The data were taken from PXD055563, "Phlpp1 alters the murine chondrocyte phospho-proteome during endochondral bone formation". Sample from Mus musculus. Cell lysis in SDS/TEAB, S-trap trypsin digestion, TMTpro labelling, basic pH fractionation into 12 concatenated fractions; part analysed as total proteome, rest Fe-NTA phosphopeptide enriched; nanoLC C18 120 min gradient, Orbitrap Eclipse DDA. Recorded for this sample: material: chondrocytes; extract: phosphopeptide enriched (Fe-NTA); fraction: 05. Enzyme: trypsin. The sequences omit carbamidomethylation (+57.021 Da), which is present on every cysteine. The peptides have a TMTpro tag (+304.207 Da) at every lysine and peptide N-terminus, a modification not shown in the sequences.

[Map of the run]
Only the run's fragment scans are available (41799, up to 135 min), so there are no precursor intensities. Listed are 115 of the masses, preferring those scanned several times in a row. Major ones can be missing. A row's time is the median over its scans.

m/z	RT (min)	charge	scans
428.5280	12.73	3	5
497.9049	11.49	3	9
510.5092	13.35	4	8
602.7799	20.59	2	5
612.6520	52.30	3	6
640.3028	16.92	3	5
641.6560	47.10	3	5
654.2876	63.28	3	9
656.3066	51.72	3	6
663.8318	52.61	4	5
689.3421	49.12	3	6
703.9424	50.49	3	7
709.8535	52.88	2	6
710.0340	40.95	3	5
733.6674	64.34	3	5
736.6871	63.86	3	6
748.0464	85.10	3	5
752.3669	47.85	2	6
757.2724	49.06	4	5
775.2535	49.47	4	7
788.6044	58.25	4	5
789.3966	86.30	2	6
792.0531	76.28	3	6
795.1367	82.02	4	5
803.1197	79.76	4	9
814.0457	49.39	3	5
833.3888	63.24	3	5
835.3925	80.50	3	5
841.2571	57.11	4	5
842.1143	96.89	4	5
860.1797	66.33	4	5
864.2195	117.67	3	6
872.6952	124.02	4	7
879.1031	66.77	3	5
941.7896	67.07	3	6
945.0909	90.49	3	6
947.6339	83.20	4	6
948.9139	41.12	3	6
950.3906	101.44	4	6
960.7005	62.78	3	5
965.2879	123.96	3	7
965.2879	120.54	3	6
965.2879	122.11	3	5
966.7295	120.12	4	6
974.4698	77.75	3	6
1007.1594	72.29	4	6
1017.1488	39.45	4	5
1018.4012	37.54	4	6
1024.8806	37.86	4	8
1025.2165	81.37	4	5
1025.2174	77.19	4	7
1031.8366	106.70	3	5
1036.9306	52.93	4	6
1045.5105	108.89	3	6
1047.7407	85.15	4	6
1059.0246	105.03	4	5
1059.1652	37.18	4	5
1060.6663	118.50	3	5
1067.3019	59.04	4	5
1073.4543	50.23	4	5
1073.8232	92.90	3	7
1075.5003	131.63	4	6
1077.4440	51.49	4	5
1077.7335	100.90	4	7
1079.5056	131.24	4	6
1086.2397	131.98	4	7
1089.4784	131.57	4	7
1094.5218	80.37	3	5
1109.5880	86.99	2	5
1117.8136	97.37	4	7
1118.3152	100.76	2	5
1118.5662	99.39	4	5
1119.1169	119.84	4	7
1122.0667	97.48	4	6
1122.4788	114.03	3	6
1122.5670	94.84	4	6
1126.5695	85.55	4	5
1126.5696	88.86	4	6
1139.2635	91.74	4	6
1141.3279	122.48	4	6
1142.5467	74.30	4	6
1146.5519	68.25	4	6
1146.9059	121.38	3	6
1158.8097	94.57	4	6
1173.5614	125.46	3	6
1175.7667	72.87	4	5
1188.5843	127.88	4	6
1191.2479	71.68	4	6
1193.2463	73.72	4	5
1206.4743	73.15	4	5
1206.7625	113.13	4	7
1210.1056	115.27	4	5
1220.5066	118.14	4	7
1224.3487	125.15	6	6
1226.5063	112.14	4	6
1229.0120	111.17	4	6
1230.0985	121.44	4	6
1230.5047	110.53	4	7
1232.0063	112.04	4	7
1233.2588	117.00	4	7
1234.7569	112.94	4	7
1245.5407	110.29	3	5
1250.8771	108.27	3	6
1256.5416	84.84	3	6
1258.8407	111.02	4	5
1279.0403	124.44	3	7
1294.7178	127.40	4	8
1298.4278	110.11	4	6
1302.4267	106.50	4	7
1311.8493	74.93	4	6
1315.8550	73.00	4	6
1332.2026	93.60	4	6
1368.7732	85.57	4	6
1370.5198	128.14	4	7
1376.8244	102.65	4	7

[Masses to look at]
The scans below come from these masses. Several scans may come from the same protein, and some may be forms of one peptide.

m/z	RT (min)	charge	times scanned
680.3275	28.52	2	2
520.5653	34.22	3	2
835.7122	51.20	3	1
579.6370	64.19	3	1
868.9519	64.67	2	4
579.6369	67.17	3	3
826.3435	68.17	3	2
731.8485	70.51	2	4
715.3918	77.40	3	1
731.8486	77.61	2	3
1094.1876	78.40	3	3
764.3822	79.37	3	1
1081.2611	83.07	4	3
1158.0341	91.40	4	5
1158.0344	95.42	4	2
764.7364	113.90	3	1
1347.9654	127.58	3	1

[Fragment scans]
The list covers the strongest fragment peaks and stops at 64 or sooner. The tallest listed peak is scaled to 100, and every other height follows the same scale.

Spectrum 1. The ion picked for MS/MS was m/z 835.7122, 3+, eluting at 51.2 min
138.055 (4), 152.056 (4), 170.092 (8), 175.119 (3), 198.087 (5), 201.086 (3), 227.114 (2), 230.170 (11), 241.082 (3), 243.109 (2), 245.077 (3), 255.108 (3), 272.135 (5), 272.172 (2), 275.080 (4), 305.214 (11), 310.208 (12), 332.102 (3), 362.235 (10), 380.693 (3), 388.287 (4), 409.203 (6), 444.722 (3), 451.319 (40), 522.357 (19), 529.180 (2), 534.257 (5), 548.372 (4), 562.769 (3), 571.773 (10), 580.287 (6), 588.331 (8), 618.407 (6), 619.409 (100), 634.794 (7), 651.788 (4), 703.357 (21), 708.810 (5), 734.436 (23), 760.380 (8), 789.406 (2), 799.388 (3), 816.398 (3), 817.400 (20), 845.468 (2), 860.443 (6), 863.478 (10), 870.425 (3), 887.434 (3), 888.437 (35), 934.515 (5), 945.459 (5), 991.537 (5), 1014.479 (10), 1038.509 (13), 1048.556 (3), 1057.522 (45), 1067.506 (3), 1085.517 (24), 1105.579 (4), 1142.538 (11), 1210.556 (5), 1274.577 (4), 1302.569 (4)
Candidates:
1. GPEDGGAGS[Phospho]AGCGGGAEDPAK (confidence 99%)
Protein: Pituitary homeobox 1 (Pitx1, P70314)
Assigned peaks:
* 201.086 = int AE
* 243.109 = int GGAG
* 245.077 = int ED
* 275.080 = int GCG
* 305.214 = cleaved tag
* 310.208 = y3²⁺
* 332.102 = int GCGG
* 362.235 = b1
* 451.319 = y1
* 522.357 = y2
* 588.331 = b3
* 619.409 = y3
* 703.357 = b4
* 734.436 = y4
* 760.380 = b5
* 789.406 = a6
* 799.388 = b6-H2O
* 817.400 = b6
* 845.468 = y5-H2O
* 860.443 = a7
* 863.478 = y5
* 870.425 = b7-H2O
* 888.437 = b7
* 934.515 = y6
* 945.459 = b8
* 991.537 = y7
* 1014.479 = b9-H3PO4
* 1048.556 = y8
* 1085.517 = b10-H3PO4
* 1105.579 = y9
* 1142.538 = b11-H3PO4
* 1302.569 = b12-H3PO4

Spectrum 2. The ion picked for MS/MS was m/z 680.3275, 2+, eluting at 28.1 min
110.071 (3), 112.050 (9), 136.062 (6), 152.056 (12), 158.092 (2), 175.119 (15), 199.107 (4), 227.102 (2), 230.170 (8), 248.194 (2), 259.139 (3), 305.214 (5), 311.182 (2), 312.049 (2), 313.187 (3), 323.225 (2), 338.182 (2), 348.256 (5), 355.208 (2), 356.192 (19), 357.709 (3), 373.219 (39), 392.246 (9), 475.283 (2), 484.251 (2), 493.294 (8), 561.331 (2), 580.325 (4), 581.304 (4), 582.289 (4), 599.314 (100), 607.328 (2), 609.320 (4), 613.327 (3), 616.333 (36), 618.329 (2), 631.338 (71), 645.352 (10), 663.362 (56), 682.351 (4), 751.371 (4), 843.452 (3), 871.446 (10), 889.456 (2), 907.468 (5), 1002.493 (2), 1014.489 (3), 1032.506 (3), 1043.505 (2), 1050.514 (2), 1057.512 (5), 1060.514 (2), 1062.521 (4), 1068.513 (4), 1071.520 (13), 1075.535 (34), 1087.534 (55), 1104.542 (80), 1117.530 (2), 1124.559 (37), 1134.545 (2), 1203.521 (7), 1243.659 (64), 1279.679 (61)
Candidates:
1. STST[Phospho]PEPTR (confidence 98%)
Protein: Protein enabled homolog (Enah, Q03173)
Assigned peaks:
* 158.092 = y1-NH3
* 175.119 = y1
* 259.139 = y2-NH3
* 305.214 = cleaved tag
* 355.208 = y3-H2O
* 356.192 = y3-NH3
* 373.219 = y3
* 392.246 = b1
* 475.283 = b2-H2O
* 484.251 = y4-H2O
* 493.294 = b2
* 580.325 = b3
* 581.304 = y5-H2O
* 582.289 = y5-NH3
* 599.314 = y5
* 631.338 = parent-H3PO4²⁺
* 663.362 = b4-H3PO4
* 682.351 = y6-H3PO4
* 889.456 = b6-H3PO4

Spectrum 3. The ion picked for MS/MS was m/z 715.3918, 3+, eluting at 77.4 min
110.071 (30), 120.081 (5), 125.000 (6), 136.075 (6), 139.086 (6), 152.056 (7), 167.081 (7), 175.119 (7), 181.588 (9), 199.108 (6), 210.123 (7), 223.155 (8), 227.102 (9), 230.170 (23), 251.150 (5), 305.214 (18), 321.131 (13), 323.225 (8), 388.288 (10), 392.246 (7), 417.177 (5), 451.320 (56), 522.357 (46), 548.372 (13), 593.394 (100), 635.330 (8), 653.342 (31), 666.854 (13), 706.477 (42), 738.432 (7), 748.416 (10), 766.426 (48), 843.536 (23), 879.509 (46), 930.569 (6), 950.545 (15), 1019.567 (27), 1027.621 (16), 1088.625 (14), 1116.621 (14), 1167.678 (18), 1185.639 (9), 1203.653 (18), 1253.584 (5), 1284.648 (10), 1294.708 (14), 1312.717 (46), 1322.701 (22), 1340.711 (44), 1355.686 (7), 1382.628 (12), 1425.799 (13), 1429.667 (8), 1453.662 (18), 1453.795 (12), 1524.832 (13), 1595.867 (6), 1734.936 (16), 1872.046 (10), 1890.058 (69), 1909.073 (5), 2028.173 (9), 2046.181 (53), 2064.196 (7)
Candidates:
1. SSSSLLAS[Phospho]PSHIAAK (confidence 99%)
Protein: Extended synaptotagmin-2 (Esyt2, Q3TZZ7)
Assigned peaks:
* 110.071 = immonium H
* 223.155 = int HI-CO
* 251.150 = int HI
* 305.214 = cleaved tag
* 392.246 = b1
* 451.320 = y1
* 522.357 = y2
* 593.394 = y3
* 635.330 = b4-H2O
* 653.342 = b4
* 706.477 = y4
* 738.432 = a5
* 748.416 = b5-H2O
* 766.426 = b5
* 843.536 = y5
* 879.509 = b6
* 930.569 = y6
* 950.545 = b7
* 1019.567 = b8-H3PO4
* 1027.621 = y7
* 1116.621 = b9-H3PO4
* 1167.678 = y9-H3PO4
* 1203.653 = b10-H3PO4
* 1340.711 = b11-H3PO4
* 1453.795 = b12-H3PO4
* 1524.832 = b13-H3PO4
* 1595.867 = b14-H3PO4

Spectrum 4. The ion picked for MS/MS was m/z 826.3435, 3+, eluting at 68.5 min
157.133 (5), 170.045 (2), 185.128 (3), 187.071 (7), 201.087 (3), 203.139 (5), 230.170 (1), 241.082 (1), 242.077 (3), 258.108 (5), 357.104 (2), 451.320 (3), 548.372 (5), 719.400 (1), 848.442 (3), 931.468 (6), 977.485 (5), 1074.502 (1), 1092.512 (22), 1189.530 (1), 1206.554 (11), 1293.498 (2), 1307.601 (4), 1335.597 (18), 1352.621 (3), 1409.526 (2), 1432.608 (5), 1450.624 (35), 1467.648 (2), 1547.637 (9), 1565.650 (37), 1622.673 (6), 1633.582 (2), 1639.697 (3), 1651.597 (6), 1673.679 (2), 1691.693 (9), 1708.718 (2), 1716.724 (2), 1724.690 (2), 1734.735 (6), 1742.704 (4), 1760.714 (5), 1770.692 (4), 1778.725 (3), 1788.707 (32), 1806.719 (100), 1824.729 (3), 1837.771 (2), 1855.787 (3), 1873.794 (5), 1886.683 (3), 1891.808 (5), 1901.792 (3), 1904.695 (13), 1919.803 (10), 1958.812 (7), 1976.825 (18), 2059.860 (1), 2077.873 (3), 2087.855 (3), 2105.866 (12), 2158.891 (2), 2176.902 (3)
Candidates:
1. REEEEDNEDDGS[Phospho]DLGEALA (confidence 99%)
Protein: Chromatin accessibility complex protein 1 (Chrac1, Q9JKP8)
Assigned peaks:
* 185.128 = y2-H2O
* 187.071 = int GE
* 201.087 = int EA
* 203.139 = y2
* 258.108 = int GEA
* 719.400 = b3
* 848.442 = b4
* 977.485 = b5
* 1074.502 = b6-H2O
* 1092.512 = b6
* 1189.530 = b7-NH3
* 1206.554 = b7
* 1307.601 = a8
* 1335.597 = b8
* 1432.608 = b9-H2O
* 1450.624 = b9
* 1547.637 = b10-H2O
* 1565.650 = b10
* 1622.673 = b11
* 1691.693 = b12-H3PO4
* 1806.719 = b13-H3PO4
* 1886.683 = b13-H2O
* 1904.695 = b13
* 1919.803 = b14-H3PO4
* 1976.825 = b15-H3PO4
* 2105.866 = b16-H3PO4
* 2176.902 = b17-H3PO4

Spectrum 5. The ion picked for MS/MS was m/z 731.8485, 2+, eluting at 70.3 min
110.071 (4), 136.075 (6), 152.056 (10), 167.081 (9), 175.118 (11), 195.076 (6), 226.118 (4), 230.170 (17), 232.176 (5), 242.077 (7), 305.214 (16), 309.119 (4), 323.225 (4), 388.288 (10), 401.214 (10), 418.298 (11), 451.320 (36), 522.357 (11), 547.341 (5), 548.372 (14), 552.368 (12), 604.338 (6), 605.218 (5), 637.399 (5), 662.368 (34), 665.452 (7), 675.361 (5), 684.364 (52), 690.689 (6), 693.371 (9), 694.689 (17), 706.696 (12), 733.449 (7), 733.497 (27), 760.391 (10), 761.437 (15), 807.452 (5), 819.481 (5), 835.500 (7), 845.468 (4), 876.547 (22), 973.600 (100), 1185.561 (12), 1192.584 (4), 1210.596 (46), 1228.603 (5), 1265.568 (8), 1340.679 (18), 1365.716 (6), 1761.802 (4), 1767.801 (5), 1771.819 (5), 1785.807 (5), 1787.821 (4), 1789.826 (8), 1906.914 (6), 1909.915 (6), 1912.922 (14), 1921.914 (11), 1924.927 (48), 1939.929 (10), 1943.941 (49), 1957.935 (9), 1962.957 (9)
Candidates:
1. LQSFDS[Phospho]PER (confidence 65%)
2. LQS[Phospho]FDSPER (confidence 25%)
Protein: RNA binding motif protein 6 (Rbm6, S4R1W5)
Assigned peaks under the best match:
* 175.118 = y1
* 305.214 = cleaved tag
* 401.214 = y3
* 418.298 = b1

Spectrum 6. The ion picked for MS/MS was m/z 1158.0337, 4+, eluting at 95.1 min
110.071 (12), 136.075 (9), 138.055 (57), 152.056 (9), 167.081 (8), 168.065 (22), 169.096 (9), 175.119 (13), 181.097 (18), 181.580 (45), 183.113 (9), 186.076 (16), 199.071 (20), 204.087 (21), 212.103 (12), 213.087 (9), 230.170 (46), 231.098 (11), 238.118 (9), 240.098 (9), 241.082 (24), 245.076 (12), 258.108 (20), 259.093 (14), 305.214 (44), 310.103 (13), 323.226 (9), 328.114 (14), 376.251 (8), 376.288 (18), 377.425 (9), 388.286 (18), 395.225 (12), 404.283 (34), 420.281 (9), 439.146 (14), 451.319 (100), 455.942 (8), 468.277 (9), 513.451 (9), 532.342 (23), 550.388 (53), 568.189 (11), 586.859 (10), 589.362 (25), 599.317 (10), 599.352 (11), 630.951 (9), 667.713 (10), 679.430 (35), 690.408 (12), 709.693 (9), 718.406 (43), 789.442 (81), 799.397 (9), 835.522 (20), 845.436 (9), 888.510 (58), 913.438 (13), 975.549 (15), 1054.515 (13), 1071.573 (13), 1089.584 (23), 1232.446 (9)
Candidates:
1. VQGEAVSNIQENTQT[Phospho]PTVQEES[Phospho]EEEEVDETGVEVK (confidence 20%)
2. VQGEAVSNIQENTQT[Phospho]PTVQEESEEEEVDET[Phospho]GVEVK (confidence 15%)
3. VQGEAVSNIQENT[Phospho]QT[Phospho]PTVQEESEEEEVDETGVEVK (confidence 15%)
4. VQGEAVSNIQENTQT[Phospho]PT[Phospho]VQEESEEEEVDETGVEVK (confidence 10%)
Protein: Nascent polypeptide-associated complex subunit alpha (Naca, Q60817), if the peptide is right
Assigned peaks under the best match:
* 213.087 = int ET-H2O
* 231.098 = int ET
* 240.098 = int QE-H2O
* 241.082 = int EE-H2O
* 245.076 = int DE
* 258.108 = int QE
* 259.093 = int EE
* 305.214 = cleaved tag
* 376.288 = a1
* 404.283 = b1
* 451.319 = y1
* 532.342 = b2
* 550.388 = y2
* 589.362 = b3
* 679.430 = y3
* 690.408 = a4
* 718.406 = b4
* 789.442 = b5
* 835.522 = y5
* 888.510 = b6
* 975.549 = b7
* 1071.573 = b8-H2O
* 1089.584 = b8

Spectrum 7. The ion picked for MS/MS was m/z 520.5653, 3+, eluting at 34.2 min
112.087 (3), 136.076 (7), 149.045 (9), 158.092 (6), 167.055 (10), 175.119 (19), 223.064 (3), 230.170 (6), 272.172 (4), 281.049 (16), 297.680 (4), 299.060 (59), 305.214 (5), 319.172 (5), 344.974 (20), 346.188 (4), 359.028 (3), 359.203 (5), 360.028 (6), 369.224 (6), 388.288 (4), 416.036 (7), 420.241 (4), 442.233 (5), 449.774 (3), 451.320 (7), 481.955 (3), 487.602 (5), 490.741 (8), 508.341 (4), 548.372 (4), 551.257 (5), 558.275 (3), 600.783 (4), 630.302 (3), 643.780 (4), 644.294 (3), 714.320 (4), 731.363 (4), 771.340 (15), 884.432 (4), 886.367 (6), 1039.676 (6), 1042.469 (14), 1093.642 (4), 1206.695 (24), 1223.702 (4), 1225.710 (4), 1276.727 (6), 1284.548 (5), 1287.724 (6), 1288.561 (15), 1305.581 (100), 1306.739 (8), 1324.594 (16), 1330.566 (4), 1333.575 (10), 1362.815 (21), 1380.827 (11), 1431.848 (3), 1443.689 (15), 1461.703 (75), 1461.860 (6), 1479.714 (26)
Candidates:
1. DRDGYS[Phospho]YGSR (confidence 99%)
Protein: Serine/arginine-rich splicing factor 6 (Srsf6, Q3TWW8)
Assigned peaks:
* 112.087 = immonium R-NH3
* 136.076 = immonium Y
* 158.092 = y1-NH3
* 175.119 = y1
* 305.214 = cleaved tag
* 319.172 = y3
* 346.188 = b3²⁺
* 420.241 = b1
* 490.741 = b6-H3PO4²⁺
* 551.257 = y5-H3PO4
* 600.783 = b8-H3PO4²⁺
* 644.294 = b9-H3PO4²⁺
* 714.320 = y6-H3PO4
* 731.363 = b4-NH3
* 771.340 = y7-H3PO4
* 886.367 = y8-H3PO4
* 1042.469 = y9-H3PO4

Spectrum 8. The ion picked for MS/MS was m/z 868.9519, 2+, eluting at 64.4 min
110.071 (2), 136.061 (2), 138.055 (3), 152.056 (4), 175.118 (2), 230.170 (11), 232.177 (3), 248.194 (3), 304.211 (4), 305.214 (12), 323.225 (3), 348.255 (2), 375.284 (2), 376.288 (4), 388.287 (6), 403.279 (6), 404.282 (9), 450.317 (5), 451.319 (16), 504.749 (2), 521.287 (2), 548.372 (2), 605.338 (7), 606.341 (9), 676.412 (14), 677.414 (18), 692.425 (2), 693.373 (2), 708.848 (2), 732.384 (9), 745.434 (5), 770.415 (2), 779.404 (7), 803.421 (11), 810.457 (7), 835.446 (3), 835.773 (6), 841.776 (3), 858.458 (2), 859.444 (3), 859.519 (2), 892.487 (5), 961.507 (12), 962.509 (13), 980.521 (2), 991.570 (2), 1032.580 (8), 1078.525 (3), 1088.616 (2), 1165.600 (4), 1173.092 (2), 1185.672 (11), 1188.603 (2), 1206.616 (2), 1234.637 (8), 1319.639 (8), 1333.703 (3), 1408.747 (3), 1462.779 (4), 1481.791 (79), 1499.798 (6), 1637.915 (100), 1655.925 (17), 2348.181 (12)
Candidates:
1. VSDSSLS[Phospho]PEK (confidence 85%)
Protein: Telomere-associated protein RIF1 (Rif1, Q6PR54)
Assigned peaks:
* 305.214 = cleaved tag
* 376.288 = a1
* 404.282 = b1
* 451.319 = y1
* 606.341 = b3
* 677.414 = y3
* 693.373 = b4
* 859.519 = y5-H3PO4
* 962.509 = b7-H3PO4
* 1188.603 = b9-H3PO4

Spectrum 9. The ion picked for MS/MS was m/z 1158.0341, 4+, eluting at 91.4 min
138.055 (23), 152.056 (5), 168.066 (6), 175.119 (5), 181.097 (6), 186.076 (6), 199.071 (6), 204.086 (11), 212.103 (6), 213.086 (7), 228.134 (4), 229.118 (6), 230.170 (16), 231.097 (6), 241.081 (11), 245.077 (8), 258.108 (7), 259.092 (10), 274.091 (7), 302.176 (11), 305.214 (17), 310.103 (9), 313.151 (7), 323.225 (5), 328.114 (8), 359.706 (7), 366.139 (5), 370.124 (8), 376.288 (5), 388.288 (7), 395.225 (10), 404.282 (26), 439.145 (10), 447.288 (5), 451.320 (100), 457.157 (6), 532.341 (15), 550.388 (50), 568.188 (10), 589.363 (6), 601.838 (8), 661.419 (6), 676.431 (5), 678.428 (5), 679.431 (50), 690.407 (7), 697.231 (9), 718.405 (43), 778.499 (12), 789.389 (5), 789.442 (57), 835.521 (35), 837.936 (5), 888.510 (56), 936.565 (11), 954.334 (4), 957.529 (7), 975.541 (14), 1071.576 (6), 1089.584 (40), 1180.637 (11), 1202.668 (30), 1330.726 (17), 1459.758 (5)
Candidates:
1. VQGEAVSNIQENTQT[Phospho]PTVQEES[Phospho]EEEEVDETGVEVK (confidence 50%)
2. VQGEAVSNIQENTQT[Phospho]PT[Phospho]VQEESEEEEVDETGVEVK (confidence 25%)
3. VQGEAVSNIQENTQTPT[Phospho]VQEES[Phospho]EEEEVDETGVEVK (confidence 10%)
4. VQGEAVSNIQENT[Phospho]QT[Phospho]PTVQEESEEEEVDETGVEVK (confidence 5%)
Protein: Nascent polypeptide-associated complex subunit alpha (Naca, Q60817)
Assigned peaks under the best match:
* 213.086 = int ET-H2O
* 228.134 = int NI
* 229.118 = int EV
* 231.097 = int ET
* 241.081 = int EE-H2O
* 245.077 = int DE
* 258.108 = int QE
* 259.092 = int EE
* 305.214 = cleaved tag
* 376.288 = a1
* 404.282 = b1
* 451.320 = y1
* 532.341 = b2
* 550.388 = y2
* 589.363 = b3
* 661.419 = y3-H2O
* 679.431 = y3
* 690.407 = a4
* 718.405 = b4
* 778.499 = y4
* 789.442 = b5
* 835.521 = y5
* 888.510 = b6
* 936.565 = y6
* 957.529 = b7-H2O
* 975.541 = b7
* 1071.576 = b8-H2O
* 1089.584 = b8
* 1180.637 = y8
* 1202.668 = b9
* 1330.726 = b10
* 1459.758 = b11

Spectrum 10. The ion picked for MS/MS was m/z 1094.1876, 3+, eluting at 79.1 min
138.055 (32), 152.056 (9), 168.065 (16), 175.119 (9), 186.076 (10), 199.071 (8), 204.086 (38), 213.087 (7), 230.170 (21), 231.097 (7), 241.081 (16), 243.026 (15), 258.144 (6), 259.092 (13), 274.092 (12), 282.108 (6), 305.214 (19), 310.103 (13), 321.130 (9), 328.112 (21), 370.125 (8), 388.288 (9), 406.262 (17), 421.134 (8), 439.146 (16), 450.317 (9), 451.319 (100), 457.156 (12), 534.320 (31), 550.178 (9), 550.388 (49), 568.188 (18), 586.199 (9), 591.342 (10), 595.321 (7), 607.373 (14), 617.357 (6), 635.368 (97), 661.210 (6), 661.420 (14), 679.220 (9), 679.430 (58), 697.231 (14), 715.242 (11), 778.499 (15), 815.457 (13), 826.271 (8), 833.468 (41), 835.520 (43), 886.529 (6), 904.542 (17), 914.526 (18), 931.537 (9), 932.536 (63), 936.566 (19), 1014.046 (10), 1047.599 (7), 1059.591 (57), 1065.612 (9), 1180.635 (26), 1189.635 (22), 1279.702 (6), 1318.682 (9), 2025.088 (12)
Candidates:
1. TQTPTVQEES[Phospho]EEEEVDETGVEVK (confidence 99%)
Protein: Nascent polypeptide-associated complex subunit alpha (Naca, Q60817)
Assigned peaks:
* 213.087 = int ET-H2O
* 231.097 = int ET
* 241.081 = int EE-H2O
* 258.144 = int TGV
* 259.092 = int EE
* 305.214 = cleaved tag
* 406.262 = b1
* 451.319 = y1
* 534.320 = b2
* 550.388 = y2
* 607.373 = a3
* 617.357 = b3-H2O
* 635.368 = b3
* 661.420 = y3-H2O
* 679.430 = y3
* 778.499 = y4
* 815.457 = b5-H2O
* 833.468 = b5
* 835.520 = y5
* 904.542 = a6
* 914.526 = b6-H2O
* 932.536 = b6
* 936.566 = y6
* 1047.599 = y7-H2O
* 1065.612 = y7
* 1180.635 = y8
* 1189.635 = b8
* 1279.702 = y9
* 1318.682 = b9

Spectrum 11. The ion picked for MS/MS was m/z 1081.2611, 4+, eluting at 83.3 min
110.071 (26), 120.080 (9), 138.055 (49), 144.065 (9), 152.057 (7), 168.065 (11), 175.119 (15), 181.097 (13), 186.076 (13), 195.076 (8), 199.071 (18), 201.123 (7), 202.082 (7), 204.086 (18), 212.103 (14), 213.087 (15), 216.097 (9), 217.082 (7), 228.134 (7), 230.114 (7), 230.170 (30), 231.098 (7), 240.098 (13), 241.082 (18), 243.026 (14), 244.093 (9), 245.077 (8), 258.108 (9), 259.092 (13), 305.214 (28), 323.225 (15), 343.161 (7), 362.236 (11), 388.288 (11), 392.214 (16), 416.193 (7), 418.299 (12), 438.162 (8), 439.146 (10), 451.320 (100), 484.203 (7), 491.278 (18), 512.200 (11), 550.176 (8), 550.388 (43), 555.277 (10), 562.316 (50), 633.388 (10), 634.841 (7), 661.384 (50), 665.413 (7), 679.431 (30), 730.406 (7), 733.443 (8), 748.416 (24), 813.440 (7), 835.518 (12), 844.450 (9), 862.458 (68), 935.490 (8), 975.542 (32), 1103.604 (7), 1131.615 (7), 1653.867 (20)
Candidates:
1. GEAVSNIQENTQT[Phospho]PTVQEESEEEEVDETGVEVK (confidence 35%)
2. GEAVSNIQENTQTPTVQEESEEEEVDET[Phospho]GVEVK (confidence 20%)
3. GEAVSNIQENT[Phospho]QTPTVQEESEEEEVDETGVEVK (confidence 15%)
4. GEAVSNIQENTQTPTVQEES[Phospho]EEEEVDETGVEVK (confidence 15%)
Protein: Nascent polypeptide-associated complex subunit alpha (Naca, Q60817), if the peptide is right
Assigned peaks under the best match:
* 199.071 = int ES-H2O
* 201.123 = int TV
* 202.082 = int SN
* 212.103 = int TQ-H2O
* 213.087 = int ET-H2O
* 216.097 = int NT
* 217.082 = int ES
* 228.134 = int NI
* 230.114 = int TQ
* 231.098 = int ET
* 240.098 = int QE-H2O
* 241.082 = int EE-H2O
* 244.093 = int EN
* 245.077 = int DE
* 258.108 = int QE
* 259.092 = int EE
* 305.214 = cleaved tag
* 362.236 = b1
* 451.320 = y1
* 491.278 = b2
* 550.388 = y2
* 555.277 = int PTVQE
* 562.316 = b3
* 633.388 = a4
* 661.384 = b4
* 679.431 = y3
* 730.406 = b5-H2O
* 748.416 = b5
* 835.518 = y5
* 844.450 = b6-H2O
* 862.458 = b6
* 975.542 = b7
* 1103.604 = b8

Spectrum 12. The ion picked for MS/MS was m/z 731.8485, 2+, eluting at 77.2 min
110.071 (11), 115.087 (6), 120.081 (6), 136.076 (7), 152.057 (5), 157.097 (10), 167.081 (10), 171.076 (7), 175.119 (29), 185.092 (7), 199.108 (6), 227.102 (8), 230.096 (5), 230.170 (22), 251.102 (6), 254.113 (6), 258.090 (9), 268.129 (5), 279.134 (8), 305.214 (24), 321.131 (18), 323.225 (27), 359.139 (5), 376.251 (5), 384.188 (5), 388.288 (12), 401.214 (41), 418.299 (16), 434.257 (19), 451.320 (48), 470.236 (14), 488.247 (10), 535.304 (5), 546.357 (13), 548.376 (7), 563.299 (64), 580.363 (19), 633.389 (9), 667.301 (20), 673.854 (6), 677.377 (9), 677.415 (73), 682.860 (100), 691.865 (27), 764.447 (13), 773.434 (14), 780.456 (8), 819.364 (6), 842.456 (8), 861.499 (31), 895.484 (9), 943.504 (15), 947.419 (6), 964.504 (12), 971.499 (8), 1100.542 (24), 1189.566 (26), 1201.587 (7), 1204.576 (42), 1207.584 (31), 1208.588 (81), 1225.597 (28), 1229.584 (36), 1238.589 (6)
Candidates:
1. LQSFDS[Phospho]PER (confidence 99%)
Protein: RNA binding motif protein 6 (Rbm6, S4R1W5)
Assigned peaks:
* 120.081 = immonium F
* 175.119 = y1
* 305.214 = cleaved tag
* 384.188 = y3-NH3
* 401.214 = y3
* 418.299 = b1
* 470.236 = y4-H3PO4
* 546.357 = b2
* 633.389 = b3
* 682.860 = parent-H3PO4²⁺
* 780.456 = b4
* 819.364 = y7-H3PO4
* 895.484 = b5
* 947.419 = y8-H3PO4
* 964.504 = b6-H3PO4

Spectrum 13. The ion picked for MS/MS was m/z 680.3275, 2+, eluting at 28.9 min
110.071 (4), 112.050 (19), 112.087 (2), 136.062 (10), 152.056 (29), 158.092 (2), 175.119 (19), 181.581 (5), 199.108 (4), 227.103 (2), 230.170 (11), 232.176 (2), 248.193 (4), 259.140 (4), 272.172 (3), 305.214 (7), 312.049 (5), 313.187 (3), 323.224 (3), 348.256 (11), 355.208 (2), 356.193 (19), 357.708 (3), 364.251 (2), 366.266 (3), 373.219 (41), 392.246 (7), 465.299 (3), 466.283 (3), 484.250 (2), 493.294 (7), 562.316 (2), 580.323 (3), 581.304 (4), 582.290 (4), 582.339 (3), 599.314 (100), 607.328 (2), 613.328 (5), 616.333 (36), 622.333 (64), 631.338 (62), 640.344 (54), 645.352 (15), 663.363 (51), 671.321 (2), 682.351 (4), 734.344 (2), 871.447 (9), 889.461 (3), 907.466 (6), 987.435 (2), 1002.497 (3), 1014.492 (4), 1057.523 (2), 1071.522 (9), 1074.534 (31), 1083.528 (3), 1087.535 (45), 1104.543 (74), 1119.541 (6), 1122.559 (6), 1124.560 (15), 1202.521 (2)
Same precursor as scan 2. The peaks in common include scan 2's b1, b2, b3, y1, y3 and y5.
Candidates:
1. STST[Phospho]PEPTR (confidence 99%)
Protein: Protein enabled homolog (Enah, Q03173)
Assigned peaks:
* 112.087 = immonium R-NH3
* 158.092 = y1-NH3
* 175.119 = y1
* 259.140 = y2-NH3
* 305.214 = cleaved tag
* 355.208 = y3-H2O
* 356.193 = y3-NH3
* 364.251 = a1
* 373.219 = y3
* 392.246 = b1
* 465.299 = a2
* 484.250 = y4-H2O
* 493.294 = b2
* 562.316 = b3-H2O
* 580.323 = b3
* 581.304 = y5-H2O
* 582.290 = y5-NH3
* 599.314 = y5
* 631.338 = parent-H3PO4²⁺
* 663.363 = b4-H3PO4
* 671.321 = parent-H2O²⁺
* 682.351 = y6-H3PO4
* 889.461 = b6-H3PO4
* 987.435 = b6

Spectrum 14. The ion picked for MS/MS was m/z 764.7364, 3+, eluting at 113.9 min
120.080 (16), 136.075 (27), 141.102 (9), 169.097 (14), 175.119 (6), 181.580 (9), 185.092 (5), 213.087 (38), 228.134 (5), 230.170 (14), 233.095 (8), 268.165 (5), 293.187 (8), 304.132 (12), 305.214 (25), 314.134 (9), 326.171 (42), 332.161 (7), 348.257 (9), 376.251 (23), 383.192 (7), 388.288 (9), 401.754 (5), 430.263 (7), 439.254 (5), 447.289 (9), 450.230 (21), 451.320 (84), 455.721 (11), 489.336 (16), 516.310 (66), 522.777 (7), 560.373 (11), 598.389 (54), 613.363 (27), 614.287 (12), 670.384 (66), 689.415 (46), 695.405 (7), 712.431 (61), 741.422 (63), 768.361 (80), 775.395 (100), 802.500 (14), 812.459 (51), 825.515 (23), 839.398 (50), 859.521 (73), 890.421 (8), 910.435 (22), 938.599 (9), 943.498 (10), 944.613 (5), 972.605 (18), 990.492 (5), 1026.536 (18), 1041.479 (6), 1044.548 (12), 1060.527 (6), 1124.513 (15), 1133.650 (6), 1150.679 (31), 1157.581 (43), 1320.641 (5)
Candidates:
1. AAS[Phospho]PGAAMTPDLLNFK (confidence 99%)
Protein: TRIO and F-actin binding protein (Triobp, A0A2U3TZ82)
Assigned peaks:
* 120.080 = immonium F
* 185.092 = int PD-CO
* 213.087 = int PD
* 228.134 = int LN
* 233.095 = int MT
* 304.132 = int AMT
* 305.214 = cleaved tag
* 314.134 = int TPD
* 326.171 = int PDL
* 348.257 = a1
* 376.251 = b1
* 439.254 = int PDLL
* 447.289 = b2
* 451.320 = y1
* 516.310 = b3-H3PO4
* 598.389 = y2
* 613.363 = b4-H3PO4
* 614.287 = b3
* 670.384 = b5-H3PO4
* 695.405 = y3-NH3
* 712.431 = y3
* 741.422 = b6-H3PO4
* 768.361 = b5
* 812.459 = b7-H3PO4
* 825.515 = y4
* 839.398 = b6
* 910.435 = b7
* 938.599 = y5
* 943.498 = b8-H3PO4
* 1041.479 = b8
* 1044.548 = b9-H3PO4
* 1124.513 = b9-H2O
* 1133.650 = y7-NH3
* 1150.679 = y7

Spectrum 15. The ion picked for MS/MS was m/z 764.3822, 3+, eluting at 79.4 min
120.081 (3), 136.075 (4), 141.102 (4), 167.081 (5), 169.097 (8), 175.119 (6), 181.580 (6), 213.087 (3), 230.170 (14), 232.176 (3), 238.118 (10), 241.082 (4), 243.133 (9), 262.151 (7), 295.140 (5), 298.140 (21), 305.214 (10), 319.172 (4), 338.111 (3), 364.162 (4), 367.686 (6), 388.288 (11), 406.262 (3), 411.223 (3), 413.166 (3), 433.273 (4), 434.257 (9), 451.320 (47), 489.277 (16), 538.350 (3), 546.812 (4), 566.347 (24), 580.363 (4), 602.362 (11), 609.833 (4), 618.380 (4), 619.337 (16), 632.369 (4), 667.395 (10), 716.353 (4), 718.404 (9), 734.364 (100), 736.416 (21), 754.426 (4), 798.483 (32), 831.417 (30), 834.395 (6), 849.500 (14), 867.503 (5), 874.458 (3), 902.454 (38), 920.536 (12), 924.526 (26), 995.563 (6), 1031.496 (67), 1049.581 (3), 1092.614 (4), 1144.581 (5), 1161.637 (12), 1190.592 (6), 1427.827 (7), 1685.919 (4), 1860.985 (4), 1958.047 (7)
Candidates:
1. EGQDPAELEALS[Phospho]TDK (confidence 98%)
Protein: Cytoplasmic 60S subunit biogenesis factor ZNF622 (Znf622, Q91VY9)
Assigned peaks:
* 141.102 = int PA-CO
* 169.097 = int PA
* 213.087 = int DP
* 243.133 = int EL
* 298.140 = int PAE
* 305.214 = cleaved tag
* 406.262 = a1
* 411.223 = int PAEL
* 413.166 = int DPAE
* 434.257 = b1
* 451.320 = y1
* 566.347 = y2
* 619.337 = b3
* 667.395 = y3
* 716.353 = b4-H2O
* 734.364 = b4
* 736.416 = y4-H3PO4
* 831.417 = b5
* 834.395 = y4
* 849.500 = y5-H3PO4
* 874.458 = a6
* 902.454 = b6
* 920.536 = y6-H3PO4
* 1031.496 = b7
* 1049.581 = y7-H3PO4
* 1144.581 = b8

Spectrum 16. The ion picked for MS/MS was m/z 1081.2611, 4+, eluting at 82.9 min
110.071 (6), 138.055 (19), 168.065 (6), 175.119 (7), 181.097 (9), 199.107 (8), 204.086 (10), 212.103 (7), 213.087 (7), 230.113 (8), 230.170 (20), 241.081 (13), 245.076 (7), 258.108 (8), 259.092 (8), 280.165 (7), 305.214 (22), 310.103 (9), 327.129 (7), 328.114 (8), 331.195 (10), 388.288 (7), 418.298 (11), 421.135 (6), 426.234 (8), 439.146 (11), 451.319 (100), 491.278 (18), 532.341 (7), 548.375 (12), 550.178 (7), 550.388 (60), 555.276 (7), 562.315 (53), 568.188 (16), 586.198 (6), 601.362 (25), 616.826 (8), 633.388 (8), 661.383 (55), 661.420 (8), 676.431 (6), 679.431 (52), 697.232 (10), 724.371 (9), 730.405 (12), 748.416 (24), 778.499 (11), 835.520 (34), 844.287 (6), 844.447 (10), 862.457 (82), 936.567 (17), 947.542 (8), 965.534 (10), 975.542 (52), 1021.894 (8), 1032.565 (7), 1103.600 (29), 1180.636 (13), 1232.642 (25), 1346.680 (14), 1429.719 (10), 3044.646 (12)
Relative to scan 10, the neutral mass is about 1041.47 Da heavier. Recurring here: scan 10's y1, y2, y3, y4, y5, y6 and y8.
Candidates:
1. GEAVSNIQENTQT[Phospho]PTVQEESEEEEVDETGVEVK (confidence 65%)
2. GEAVSNIQENTQTPTVQEES[Phospho]EEEEVDETGVEVK (confidence 20%)
3. GEAVSNIQENTQTPT[Phospho]VQEESEEEEVDETGVEVK (confidence 10%)
Protein: Nascent polypeptide-associated complex subunit alpha (Naca, Q60817)
Assigned peaks under the best match:
* 181.097 = int PT-H2O
* 199.107 = int PT
* 212.103 = int TQ-H2O
* 230.113 = int TQ
* 241.081 = int EE-H2O
* 245.076 = int DE
* 258.108 = int QE
* 259.092 = int EE
* 305.214 = cleaved tag
* 426.234 = int PTVQ
* 451.319 = y1
* 491.278 = b2
* 550.388 = y2
* 555.276 = int PTVQE
* 562.315 = b3
* 633.388 = a4
* 661.383 = b4
* 661.420 = y3-H2O
* 679.431 = y3
* 730.405 = b5-H2O
* 748.416 = b5
* 778.499 = y4
* 835.520 = y5
* 844.447 = b6-H2O
* 862.457 = b6
* 936.567 = y6
* 947.542 = a7
* 975.542 = b7
* 1103.600 = b8
* 1180.636 = y8
* 1232.642 = b9
* 1346.680 = b10
* 1429.719 = b11-H2O

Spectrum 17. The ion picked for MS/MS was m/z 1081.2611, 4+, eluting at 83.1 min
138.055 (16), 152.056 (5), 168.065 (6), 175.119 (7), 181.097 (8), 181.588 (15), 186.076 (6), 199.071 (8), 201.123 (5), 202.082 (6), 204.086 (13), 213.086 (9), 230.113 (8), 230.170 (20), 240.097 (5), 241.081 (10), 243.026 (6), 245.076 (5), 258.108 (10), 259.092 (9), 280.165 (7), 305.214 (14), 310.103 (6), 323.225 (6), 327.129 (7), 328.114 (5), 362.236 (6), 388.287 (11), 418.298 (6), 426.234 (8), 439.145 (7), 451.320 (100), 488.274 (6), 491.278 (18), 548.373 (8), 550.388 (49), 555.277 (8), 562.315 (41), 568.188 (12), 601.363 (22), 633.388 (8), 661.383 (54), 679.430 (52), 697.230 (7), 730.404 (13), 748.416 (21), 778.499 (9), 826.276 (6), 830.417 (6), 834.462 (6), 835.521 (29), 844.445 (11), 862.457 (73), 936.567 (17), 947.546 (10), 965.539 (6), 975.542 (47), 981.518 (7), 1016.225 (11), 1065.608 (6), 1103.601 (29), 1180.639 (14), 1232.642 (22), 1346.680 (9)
Compared with scan 10, this peptide measures about 1041.47 Da heavier. The peaks in common include scan 10's y1, y2, y3, y4, y5, y6, y7 and y8.
Candidates:
1. GEAVSNIQENTQT[Phospho]PTVQEESEEEEVDETGVEVK (confidence 50%)
2. GEAVSNIQENTQTPTVQEES[Phospho]EEEEVDETGVEVK (confidence 20%)
3. GEAVSNIQENT[Phospho]QTPTVQEESEEEEVDETGVEVK (confidence 15%)
4. GEAVSNIQENTQTPT[Phospho]VQEESEEEEVDETGVEVK (confidence 10%)
Protein: Nascent polypeptide-associated complex subunit alpha (Naca, Q60817)
Assigned peaks under the best match:
* 201.123 = int TV
* 202.082 = int SN
* 230.113 = int TQ
* 240.097 = int QE-H2O
* 241.081 = int EE-H2O
* 245.076 = int DE
* 258.108 = int QE
* 259.092 = int EE
* 305.214 = cleaved tag
* 362.236 = b1
* 426.234 = int PTVQ
* 451.320 = y1
* 491.278 = b2
* 550.388 = y2
* 555.277 = int PTVQE
* 562.315 = b3
* 633.388 = a4
* 661.383 = b4
* 679.430 = y3
* 730.404 = b5-H2O
* 748.416 = b5
* 778.499 = y4
* 834.462 = a6
* 835.521 = y5
* 844.445 = b6-H2O
* 862.457 = b6
* 936.567 = y6
* 947.546 = a7
* 975.542 = b7
* 1065.608 = y7
* 1103.601 = b8
* 1180.639 = y8
* 1232.642 = b9
* 1346.680 = b10

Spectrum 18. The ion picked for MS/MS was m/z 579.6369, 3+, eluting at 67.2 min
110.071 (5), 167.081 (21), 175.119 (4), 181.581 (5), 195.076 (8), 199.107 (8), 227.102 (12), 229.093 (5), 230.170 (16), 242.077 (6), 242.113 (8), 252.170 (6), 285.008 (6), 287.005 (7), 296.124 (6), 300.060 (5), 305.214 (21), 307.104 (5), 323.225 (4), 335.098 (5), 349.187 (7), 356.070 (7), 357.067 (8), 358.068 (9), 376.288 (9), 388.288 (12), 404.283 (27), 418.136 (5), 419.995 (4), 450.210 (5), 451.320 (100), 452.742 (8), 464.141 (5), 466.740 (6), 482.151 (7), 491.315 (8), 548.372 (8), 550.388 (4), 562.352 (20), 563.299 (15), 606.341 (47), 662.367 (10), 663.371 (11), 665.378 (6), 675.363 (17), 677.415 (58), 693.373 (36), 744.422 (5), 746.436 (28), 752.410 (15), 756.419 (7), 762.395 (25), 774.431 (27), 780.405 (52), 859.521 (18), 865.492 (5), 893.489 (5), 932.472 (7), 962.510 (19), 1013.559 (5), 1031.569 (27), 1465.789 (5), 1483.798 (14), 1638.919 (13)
Same neutral mass as scan 8, in a different charge state, but 3 min later. The peaks in common include scan 8's b1, b3, b4, y1 and y3.
Candidates:
1. VSDSSLS[Phospho]PEK (confidence 99%)
Protein: Telomere-associated protein RIF1 (Rif1, Q6PR54)
Assigned peaks:
* 199.107 = int PE-CO
* 227.102 = int PE
* 305.214 = cleaved tag
* 376.288 = a1
* 404.283 = b1
* 451.320 = y1
* 491.315 = b2
* 562.352 = y2-H2O
* 606.341 = b3
* 665.378 = a4
* 675.363 = b4-H2O
* 677.415 = y3
* 693.373 = b4
* 746.436 = y4-H3PO4
* 752.410 = a5
* 762.395 = b5-H2O
* 780.405 = b5
* 859.521 = y5-H3PO4
* 865.492 = a6
* 893.489 = b6
* 962.510 = b7-H3PO4

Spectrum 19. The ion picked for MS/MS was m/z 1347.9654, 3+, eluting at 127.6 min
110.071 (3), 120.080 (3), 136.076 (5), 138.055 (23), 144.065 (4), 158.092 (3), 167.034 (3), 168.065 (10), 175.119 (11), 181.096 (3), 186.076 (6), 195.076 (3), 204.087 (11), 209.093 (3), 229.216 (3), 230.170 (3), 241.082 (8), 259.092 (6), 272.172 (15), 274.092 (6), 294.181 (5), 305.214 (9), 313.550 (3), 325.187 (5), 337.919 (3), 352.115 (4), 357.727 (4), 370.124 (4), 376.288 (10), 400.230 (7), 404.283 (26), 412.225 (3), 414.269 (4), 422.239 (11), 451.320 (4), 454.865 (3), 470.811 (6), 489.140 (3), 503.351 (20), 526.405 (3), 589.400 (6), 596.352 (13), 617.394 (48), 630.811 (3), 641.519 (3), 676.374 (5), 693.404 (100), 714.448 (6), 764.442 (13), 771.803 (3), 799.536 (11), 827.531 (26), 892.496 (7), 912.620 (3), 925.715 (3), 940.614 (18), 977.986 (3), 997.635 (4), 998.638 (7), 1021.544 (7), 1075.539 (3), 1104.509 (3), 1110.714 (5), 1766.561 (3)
Candidates:
1. VVNPLIGLLGEYGGDS[Phospho]DYEEEEEEEQAPPVQPR (confidence 45%)
2. VVNPLIGLLGEYGGDSDY[Phospho]EEEEEEEQAPPVQPR (confidence 30%)
3. VVNPLIGLLGEY[Phospho]GGDSDYEEEEEEEQAPPVQPR (confidence 25%)
Protein: RNA binding motif protein 6 (Rbm6, S4R1W5)
Assigned peaks under the best match:
* 136.076 = immonium Y
* 158.092 = y1-NH3
* 175.119 = y1
* 241.082 = int EE-H2O
* 259.092 = int EE
* 272.172 = y2
* 294.181 = int PPV
* 305.214 = cleaved tag
* 325.187 = int NPL
* 376.288 = a1
* 400.230 = y3
* 404.283 = b1
* 422.239 = int PPVQ
* 503.351 = b2
* 589.400 = a3
* 596.352 = y5
* 617.394 = b3
* 676.374 = y6-NH3
* 693.404 = y6
* 714.448 = b4
* 764.442 = y7
* 799.536 = a5
* 827.531 = b5
* 892.496 = y8
* 912.620 = a6
* 940.614 = b6
* 997.635 = b7
* 1021.544 = y9
* 1110.714 = b8

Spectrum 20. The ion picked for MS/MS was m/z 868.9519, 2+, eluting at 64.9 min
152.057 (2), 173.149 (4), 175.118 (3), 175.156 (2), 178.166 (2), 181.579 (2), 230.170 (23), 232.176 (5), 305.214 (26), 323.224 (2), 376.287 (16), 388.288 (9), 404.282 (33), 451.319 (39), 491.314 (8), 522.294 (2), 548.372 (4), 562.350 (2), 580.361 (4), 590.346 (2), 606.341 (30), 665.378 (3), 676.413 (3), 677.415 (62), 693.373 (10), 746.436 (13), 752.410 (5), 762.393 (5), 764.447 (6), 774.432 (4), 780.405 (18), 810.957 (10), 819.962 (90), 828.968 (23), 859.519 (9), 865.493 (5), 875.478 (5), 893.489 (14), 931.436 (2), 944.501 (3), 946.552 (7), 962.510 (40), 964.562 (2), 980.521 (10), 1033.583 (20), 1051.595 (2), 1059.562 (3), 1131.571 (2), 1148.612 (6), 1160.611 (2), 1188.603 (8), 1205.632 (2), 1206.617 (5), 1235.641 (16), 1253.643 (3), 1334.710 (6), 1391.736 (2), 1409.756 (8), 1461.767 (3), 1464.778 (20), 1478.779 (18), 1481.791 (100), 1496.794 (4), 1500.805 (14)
The same precursor as scan 8. Recurring here: scan 8's b1, b3, b4, y1 and y3.
Candidates:
1. VSDSSLS[Phospho]PEK (confidence 99%)
Protein: Telomere-associated protein RIF1 (Rif1, Q6PR54)
Assigned peaks:
* 305.214 = cleaved tag
* 376.287 = a1
* 404.282 = b1
* 451.319 = y1
* 491.314 = b2
* 562.350 = y2-H2O
* 580.361 = y2
* 606.341 = b3
* 665.378 = a4
* 677.415 = y3
* 693.373 = b4
* 746.436 = y4-H3PO4
* 752.410 = a5
* 762.393 = b5-H2O
* 780.405 = b5
* 819.962 = parent-H3PO4²⁺
* 859.519 = y5-H3PO4
* 865.493 = a6
* 875.478 = b6-H2O
* 893.489 = b6
* 946.552 = y6-H3PO4
* 962.510 = b7-H3PO4
* 1033.583 = y7-H3PO4
* 1059.562 = b8-H3PO4
* 1148.612 = y8-H3PO4
* 1188.603 = b9-H3PO4
* 1235.641 = y9-H3PO4

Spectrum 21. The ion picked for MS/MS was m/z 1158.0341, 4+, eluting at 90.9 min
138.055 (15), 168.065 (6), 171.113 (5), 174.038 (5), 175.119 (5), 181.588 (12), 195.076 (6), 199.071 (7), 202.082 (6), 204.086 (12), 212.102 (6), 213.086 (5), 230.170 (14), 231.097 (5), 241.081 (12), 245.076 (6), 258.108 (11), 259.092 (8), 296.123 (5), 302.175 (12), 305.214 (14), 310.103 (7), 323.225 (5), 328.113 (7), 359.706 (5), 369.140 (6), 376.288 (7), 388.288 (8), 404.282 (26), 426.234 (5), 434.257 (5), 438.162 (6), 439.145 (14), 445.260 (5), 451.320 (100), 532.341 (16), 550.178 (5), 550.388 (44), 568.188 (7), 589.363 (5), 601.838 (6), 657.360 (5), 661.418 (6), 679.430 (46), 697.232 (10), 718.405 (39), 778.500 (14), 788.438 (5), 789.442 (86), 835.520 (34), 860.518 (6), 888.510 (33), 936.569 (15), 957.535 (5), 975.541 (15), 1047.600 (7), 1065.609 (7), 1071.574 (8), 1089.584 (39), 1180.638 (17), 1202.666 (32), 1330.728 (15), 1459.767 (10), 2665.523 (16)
Candidates:
1. VQGEAVSNIQENTQT[Phospho]PTVQEES[Phospho]EEEEVDETGVEVK (confidence 35%)
2. VQGEAVSNIQENT[Phospho]QT[Phospho]PTVQEESEEEEVDETGVEVK (confidence 25%)
3. VQGEAVSNIQENTQT[Phospho]PT[Phospho]VQEESEEEEVDETGVEVK (confidence 20%)
4. VQGEAVSNIQENT[Phospho]QTPTVQEES[Phospho]EEEEVDETGVEVK (confidence 10%)
Protein: Nascent polypeptide-associated complex subunit alpha (Naca, Q60817)
Assigned peaks under the best match:
* 171.113 = int AV
* 202.082 = int SN
* 213.086 = int ET-H2O
* 231.097 = int ET
* 241.081 = int EE-H2O
* 245.076 = int DE
* 258.108 = int QE
* 259.092 = int EE
* 305.214 = cleaved tag
* 376.288 = a1
* 404.282 = b1
* 426.234 = int PTVQ
* 451.320 = y1
* 532.341 = b2
* 550.388 = y2
* 589.363 = b3
* 661.418 = y3-H2O
* 679.430 = y3
* 718.405 = b4
* 778.500 = y4
* 789.442 = b5
* 835.520 = y5
* 860.518 = a6
* 888.510 = b6
* 936.569 = y6
* 957.535 = b7-H2O
* 975.541 = b7
* 1047.600 = y7-H2O
* 1065.609 = y7
* 1071.574 = b8-H2O
* 1089.584 = b8
* 1180.638 = y8
* 1202.666 = b9
* 1330.728 = b10
* 1459.767 = b11

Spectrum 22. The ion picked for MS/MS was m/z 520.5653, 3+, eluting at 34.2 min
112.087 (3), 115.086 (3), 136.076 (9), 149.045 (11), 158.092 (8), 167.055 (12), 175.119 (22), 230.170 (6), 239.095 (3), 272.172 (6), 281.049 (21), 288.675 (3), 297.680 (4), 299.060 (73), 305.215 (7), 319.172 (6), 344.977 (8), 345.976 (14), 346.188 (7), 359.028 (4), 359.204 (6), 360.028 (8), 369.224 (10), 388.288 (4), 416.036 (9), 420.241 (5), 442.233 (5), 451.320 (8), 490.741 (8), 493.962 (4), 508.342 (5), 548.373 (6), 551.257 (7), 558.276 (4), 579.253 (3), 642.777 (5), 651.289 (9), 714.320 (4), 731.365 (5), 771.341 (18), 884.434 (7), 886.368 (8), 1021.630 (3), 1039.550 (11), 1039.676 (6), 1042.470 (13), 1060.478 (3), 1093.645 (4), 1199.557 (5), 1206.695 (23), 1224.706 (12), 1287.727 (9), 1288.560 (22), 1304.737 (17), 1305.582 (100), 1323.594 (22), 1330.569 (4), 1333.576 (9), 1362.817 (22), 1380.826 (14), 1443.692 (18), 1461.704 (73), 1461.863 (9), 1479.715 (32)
Same precursor as scan 7 and at about the same time. Shared peaks include that scan's b1, b3²⁺, y1 and y3.
Candidates:
1. DRDGYS[Phospho]YGSR (confidence 98%)
Protein: Serine/arginine-rich splicing factor 6 (Srsf6, Q3TWW8)
Assigned peaks:
* 112.087 = immonium R-NH3
* 136.076 = immonium Y
* 158.092 = y1-NH3
* 175.119 = y1
* 288.675 = b2²⁺
* 305.215 = cleaved tag
* 319.172 = y3
* 346.188 = b3²⁺
* 420.241 = b1
* 490.741 = b6-H3PO4²⁺
* 551.257 = y5-H3PO4
* 714.320 = y6-H3PO4
* 731.365 = b4-NH3
* 771.341 = y7-H3PO4
* 886.368 = y8-H3PO4
* 1042.470 = y9-H3PO4

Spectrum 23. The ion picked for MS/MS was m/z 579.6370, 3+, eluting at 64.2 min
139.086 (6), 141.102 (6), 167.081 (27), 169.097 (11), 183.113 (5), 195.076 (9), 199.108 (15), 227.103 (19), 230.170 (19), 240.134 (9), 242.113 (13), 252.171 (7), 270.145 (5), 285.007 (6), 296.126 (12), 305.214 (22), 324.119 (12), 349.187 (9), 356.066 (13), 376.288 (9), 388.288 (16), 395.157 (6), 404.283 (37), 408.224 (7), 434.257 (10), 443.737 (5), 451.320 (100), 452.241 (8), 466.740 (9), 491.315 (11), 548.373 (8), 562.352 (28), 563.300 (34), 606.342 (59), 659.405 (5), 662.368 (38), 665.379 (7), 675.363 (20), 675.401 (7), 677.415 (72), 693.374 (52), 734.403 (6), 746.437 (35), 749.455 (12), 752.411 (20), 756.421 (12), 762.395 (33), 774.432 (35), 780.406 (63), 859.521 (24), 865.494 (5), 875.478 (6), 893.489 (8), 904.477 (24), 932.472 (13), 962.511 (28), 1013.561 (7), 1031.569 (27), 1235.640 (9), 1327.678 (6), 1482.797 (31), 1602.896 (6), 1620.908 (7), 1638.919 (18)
The same neutral mass as scan 8, at another charge and at about the same time. The peaks in common include scan 8's b1, b3, b4, y1 and y3.
Candidates:
1. VSDSSLS[Phospho]PEK (confidence 99%)
Protein: Telomere-associated protein RIF1 (Rif1, Q6PR54)
Assigned peaks:
* 199.108 = int PE-CO
* 227.103 = int PE
* 305.214 = cleaved tag
* 376.288 = a1
* 404.283 = b1
* 451.320 = y1
* 491.315 = b2
* 562.352 = y2-H2O
* 606.342 = b3
* 659.405 = y3-H2O
* 665.379 = a4
* 675.363 = b4-H2O
* 677.415 = y3
* 693.374 = b4
* 746.437 = y4-H3PO4
* 752.411 = a5
* 762.395 = b5-H2O
* 780.406 = b5
* 859.521 = y5-H3PO4
* 865.494 = a6
* 875.478 = b6-H2O
* 893.489 = b6
* 962.511 = b7-H3PO4
* 1235.640 = y9-H3PO4

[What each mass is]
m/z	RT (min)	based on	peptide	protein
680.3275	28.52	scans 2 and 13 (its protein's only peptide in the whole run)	STST[Phospho]PEPTR	Enah (rests on one peptide)
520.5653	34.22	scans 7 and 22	DRDGYS[Phospho]YGSR	Srsf6
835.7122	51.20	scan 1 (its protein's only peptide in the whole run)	GPEDGGAGS[Phospho]AGCGGGAEDPAK	Pitx1 (rests on one peptide)
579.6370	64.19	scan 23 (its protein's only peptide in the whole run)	VSDSSLS[Phospho]PEK	Rif1 (rests on one peptide)
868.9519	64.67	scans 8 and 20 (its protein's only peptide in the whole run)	VSDSSLS[Phospho]PEK	Rif1 (rests on one peptide)
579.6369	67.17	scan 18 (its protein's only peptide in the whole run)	VSDSSLS[Phospho]PEK	Rif1 (rests on one peptide)
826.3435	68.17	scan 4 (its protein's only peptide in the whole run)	REEEEDNEDDGS[Phospho]DLGEALA	Chrac1 (rests on one peptide)
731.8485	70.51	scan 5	LQSFDS[Phospho]PER (site uncertain)	Rbm6
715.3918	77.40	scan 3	SSSSLLAS[Phospho]PSHIAAK	Esyt2
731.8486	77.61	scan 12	LQSFDS[Phospho]PER	Rbm6
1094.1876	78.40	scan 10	TQTPTVQEES[Phospho]EEEEVDETGVEVK	Naca
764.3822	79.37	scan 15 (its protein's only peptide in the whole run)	EGQDPAELEALS[Phospho]TDK	Znf622 (rests on one peptide)
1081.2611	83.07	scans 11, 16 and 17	GEAVSNIQENTQT[Phospho]PTVQEESEEEEVDETGVEVK (site uncertain)	Naca
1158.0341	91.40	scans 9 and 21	VQGEAVSNIQENTQT[Phospho]PTVQEES[Phospho]EEEEVDETGVEVK (site uncertain)	Naca
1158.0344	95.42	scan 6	VQGEAVSNIQENTQT[Phospho]PTVQEES[Phospho]EEEEVDETGVEVK (only a guess)	Naca, if the peptide is right
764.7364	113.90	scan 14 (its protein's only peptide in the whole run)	AAS[Phospho]PGAAMTPDLLNFK	Triobp (rests on one peptide)
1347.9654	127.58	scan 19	VVNPLIGLLGEYGGDS[Phospho]DYEEEEEEEQAPPVQPR (site uncertain)	Rbm6

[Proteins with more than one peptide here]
- Scans 5, 12 and 19: 2 peptides of RNA binding motif protein 6 (Rbm6, S4R1W5). These scans cover residues 894-926 and 1015-1023 of its 1118 residues.
- Scans 9, 10, 16, 17 and 21: 3 peptides of Nascent polypeptide-associated complex subunit alpha (Naca, Q60817). These scans cover residues 145-179 of its 215 residues. Scans 6 and 11 may belong here too.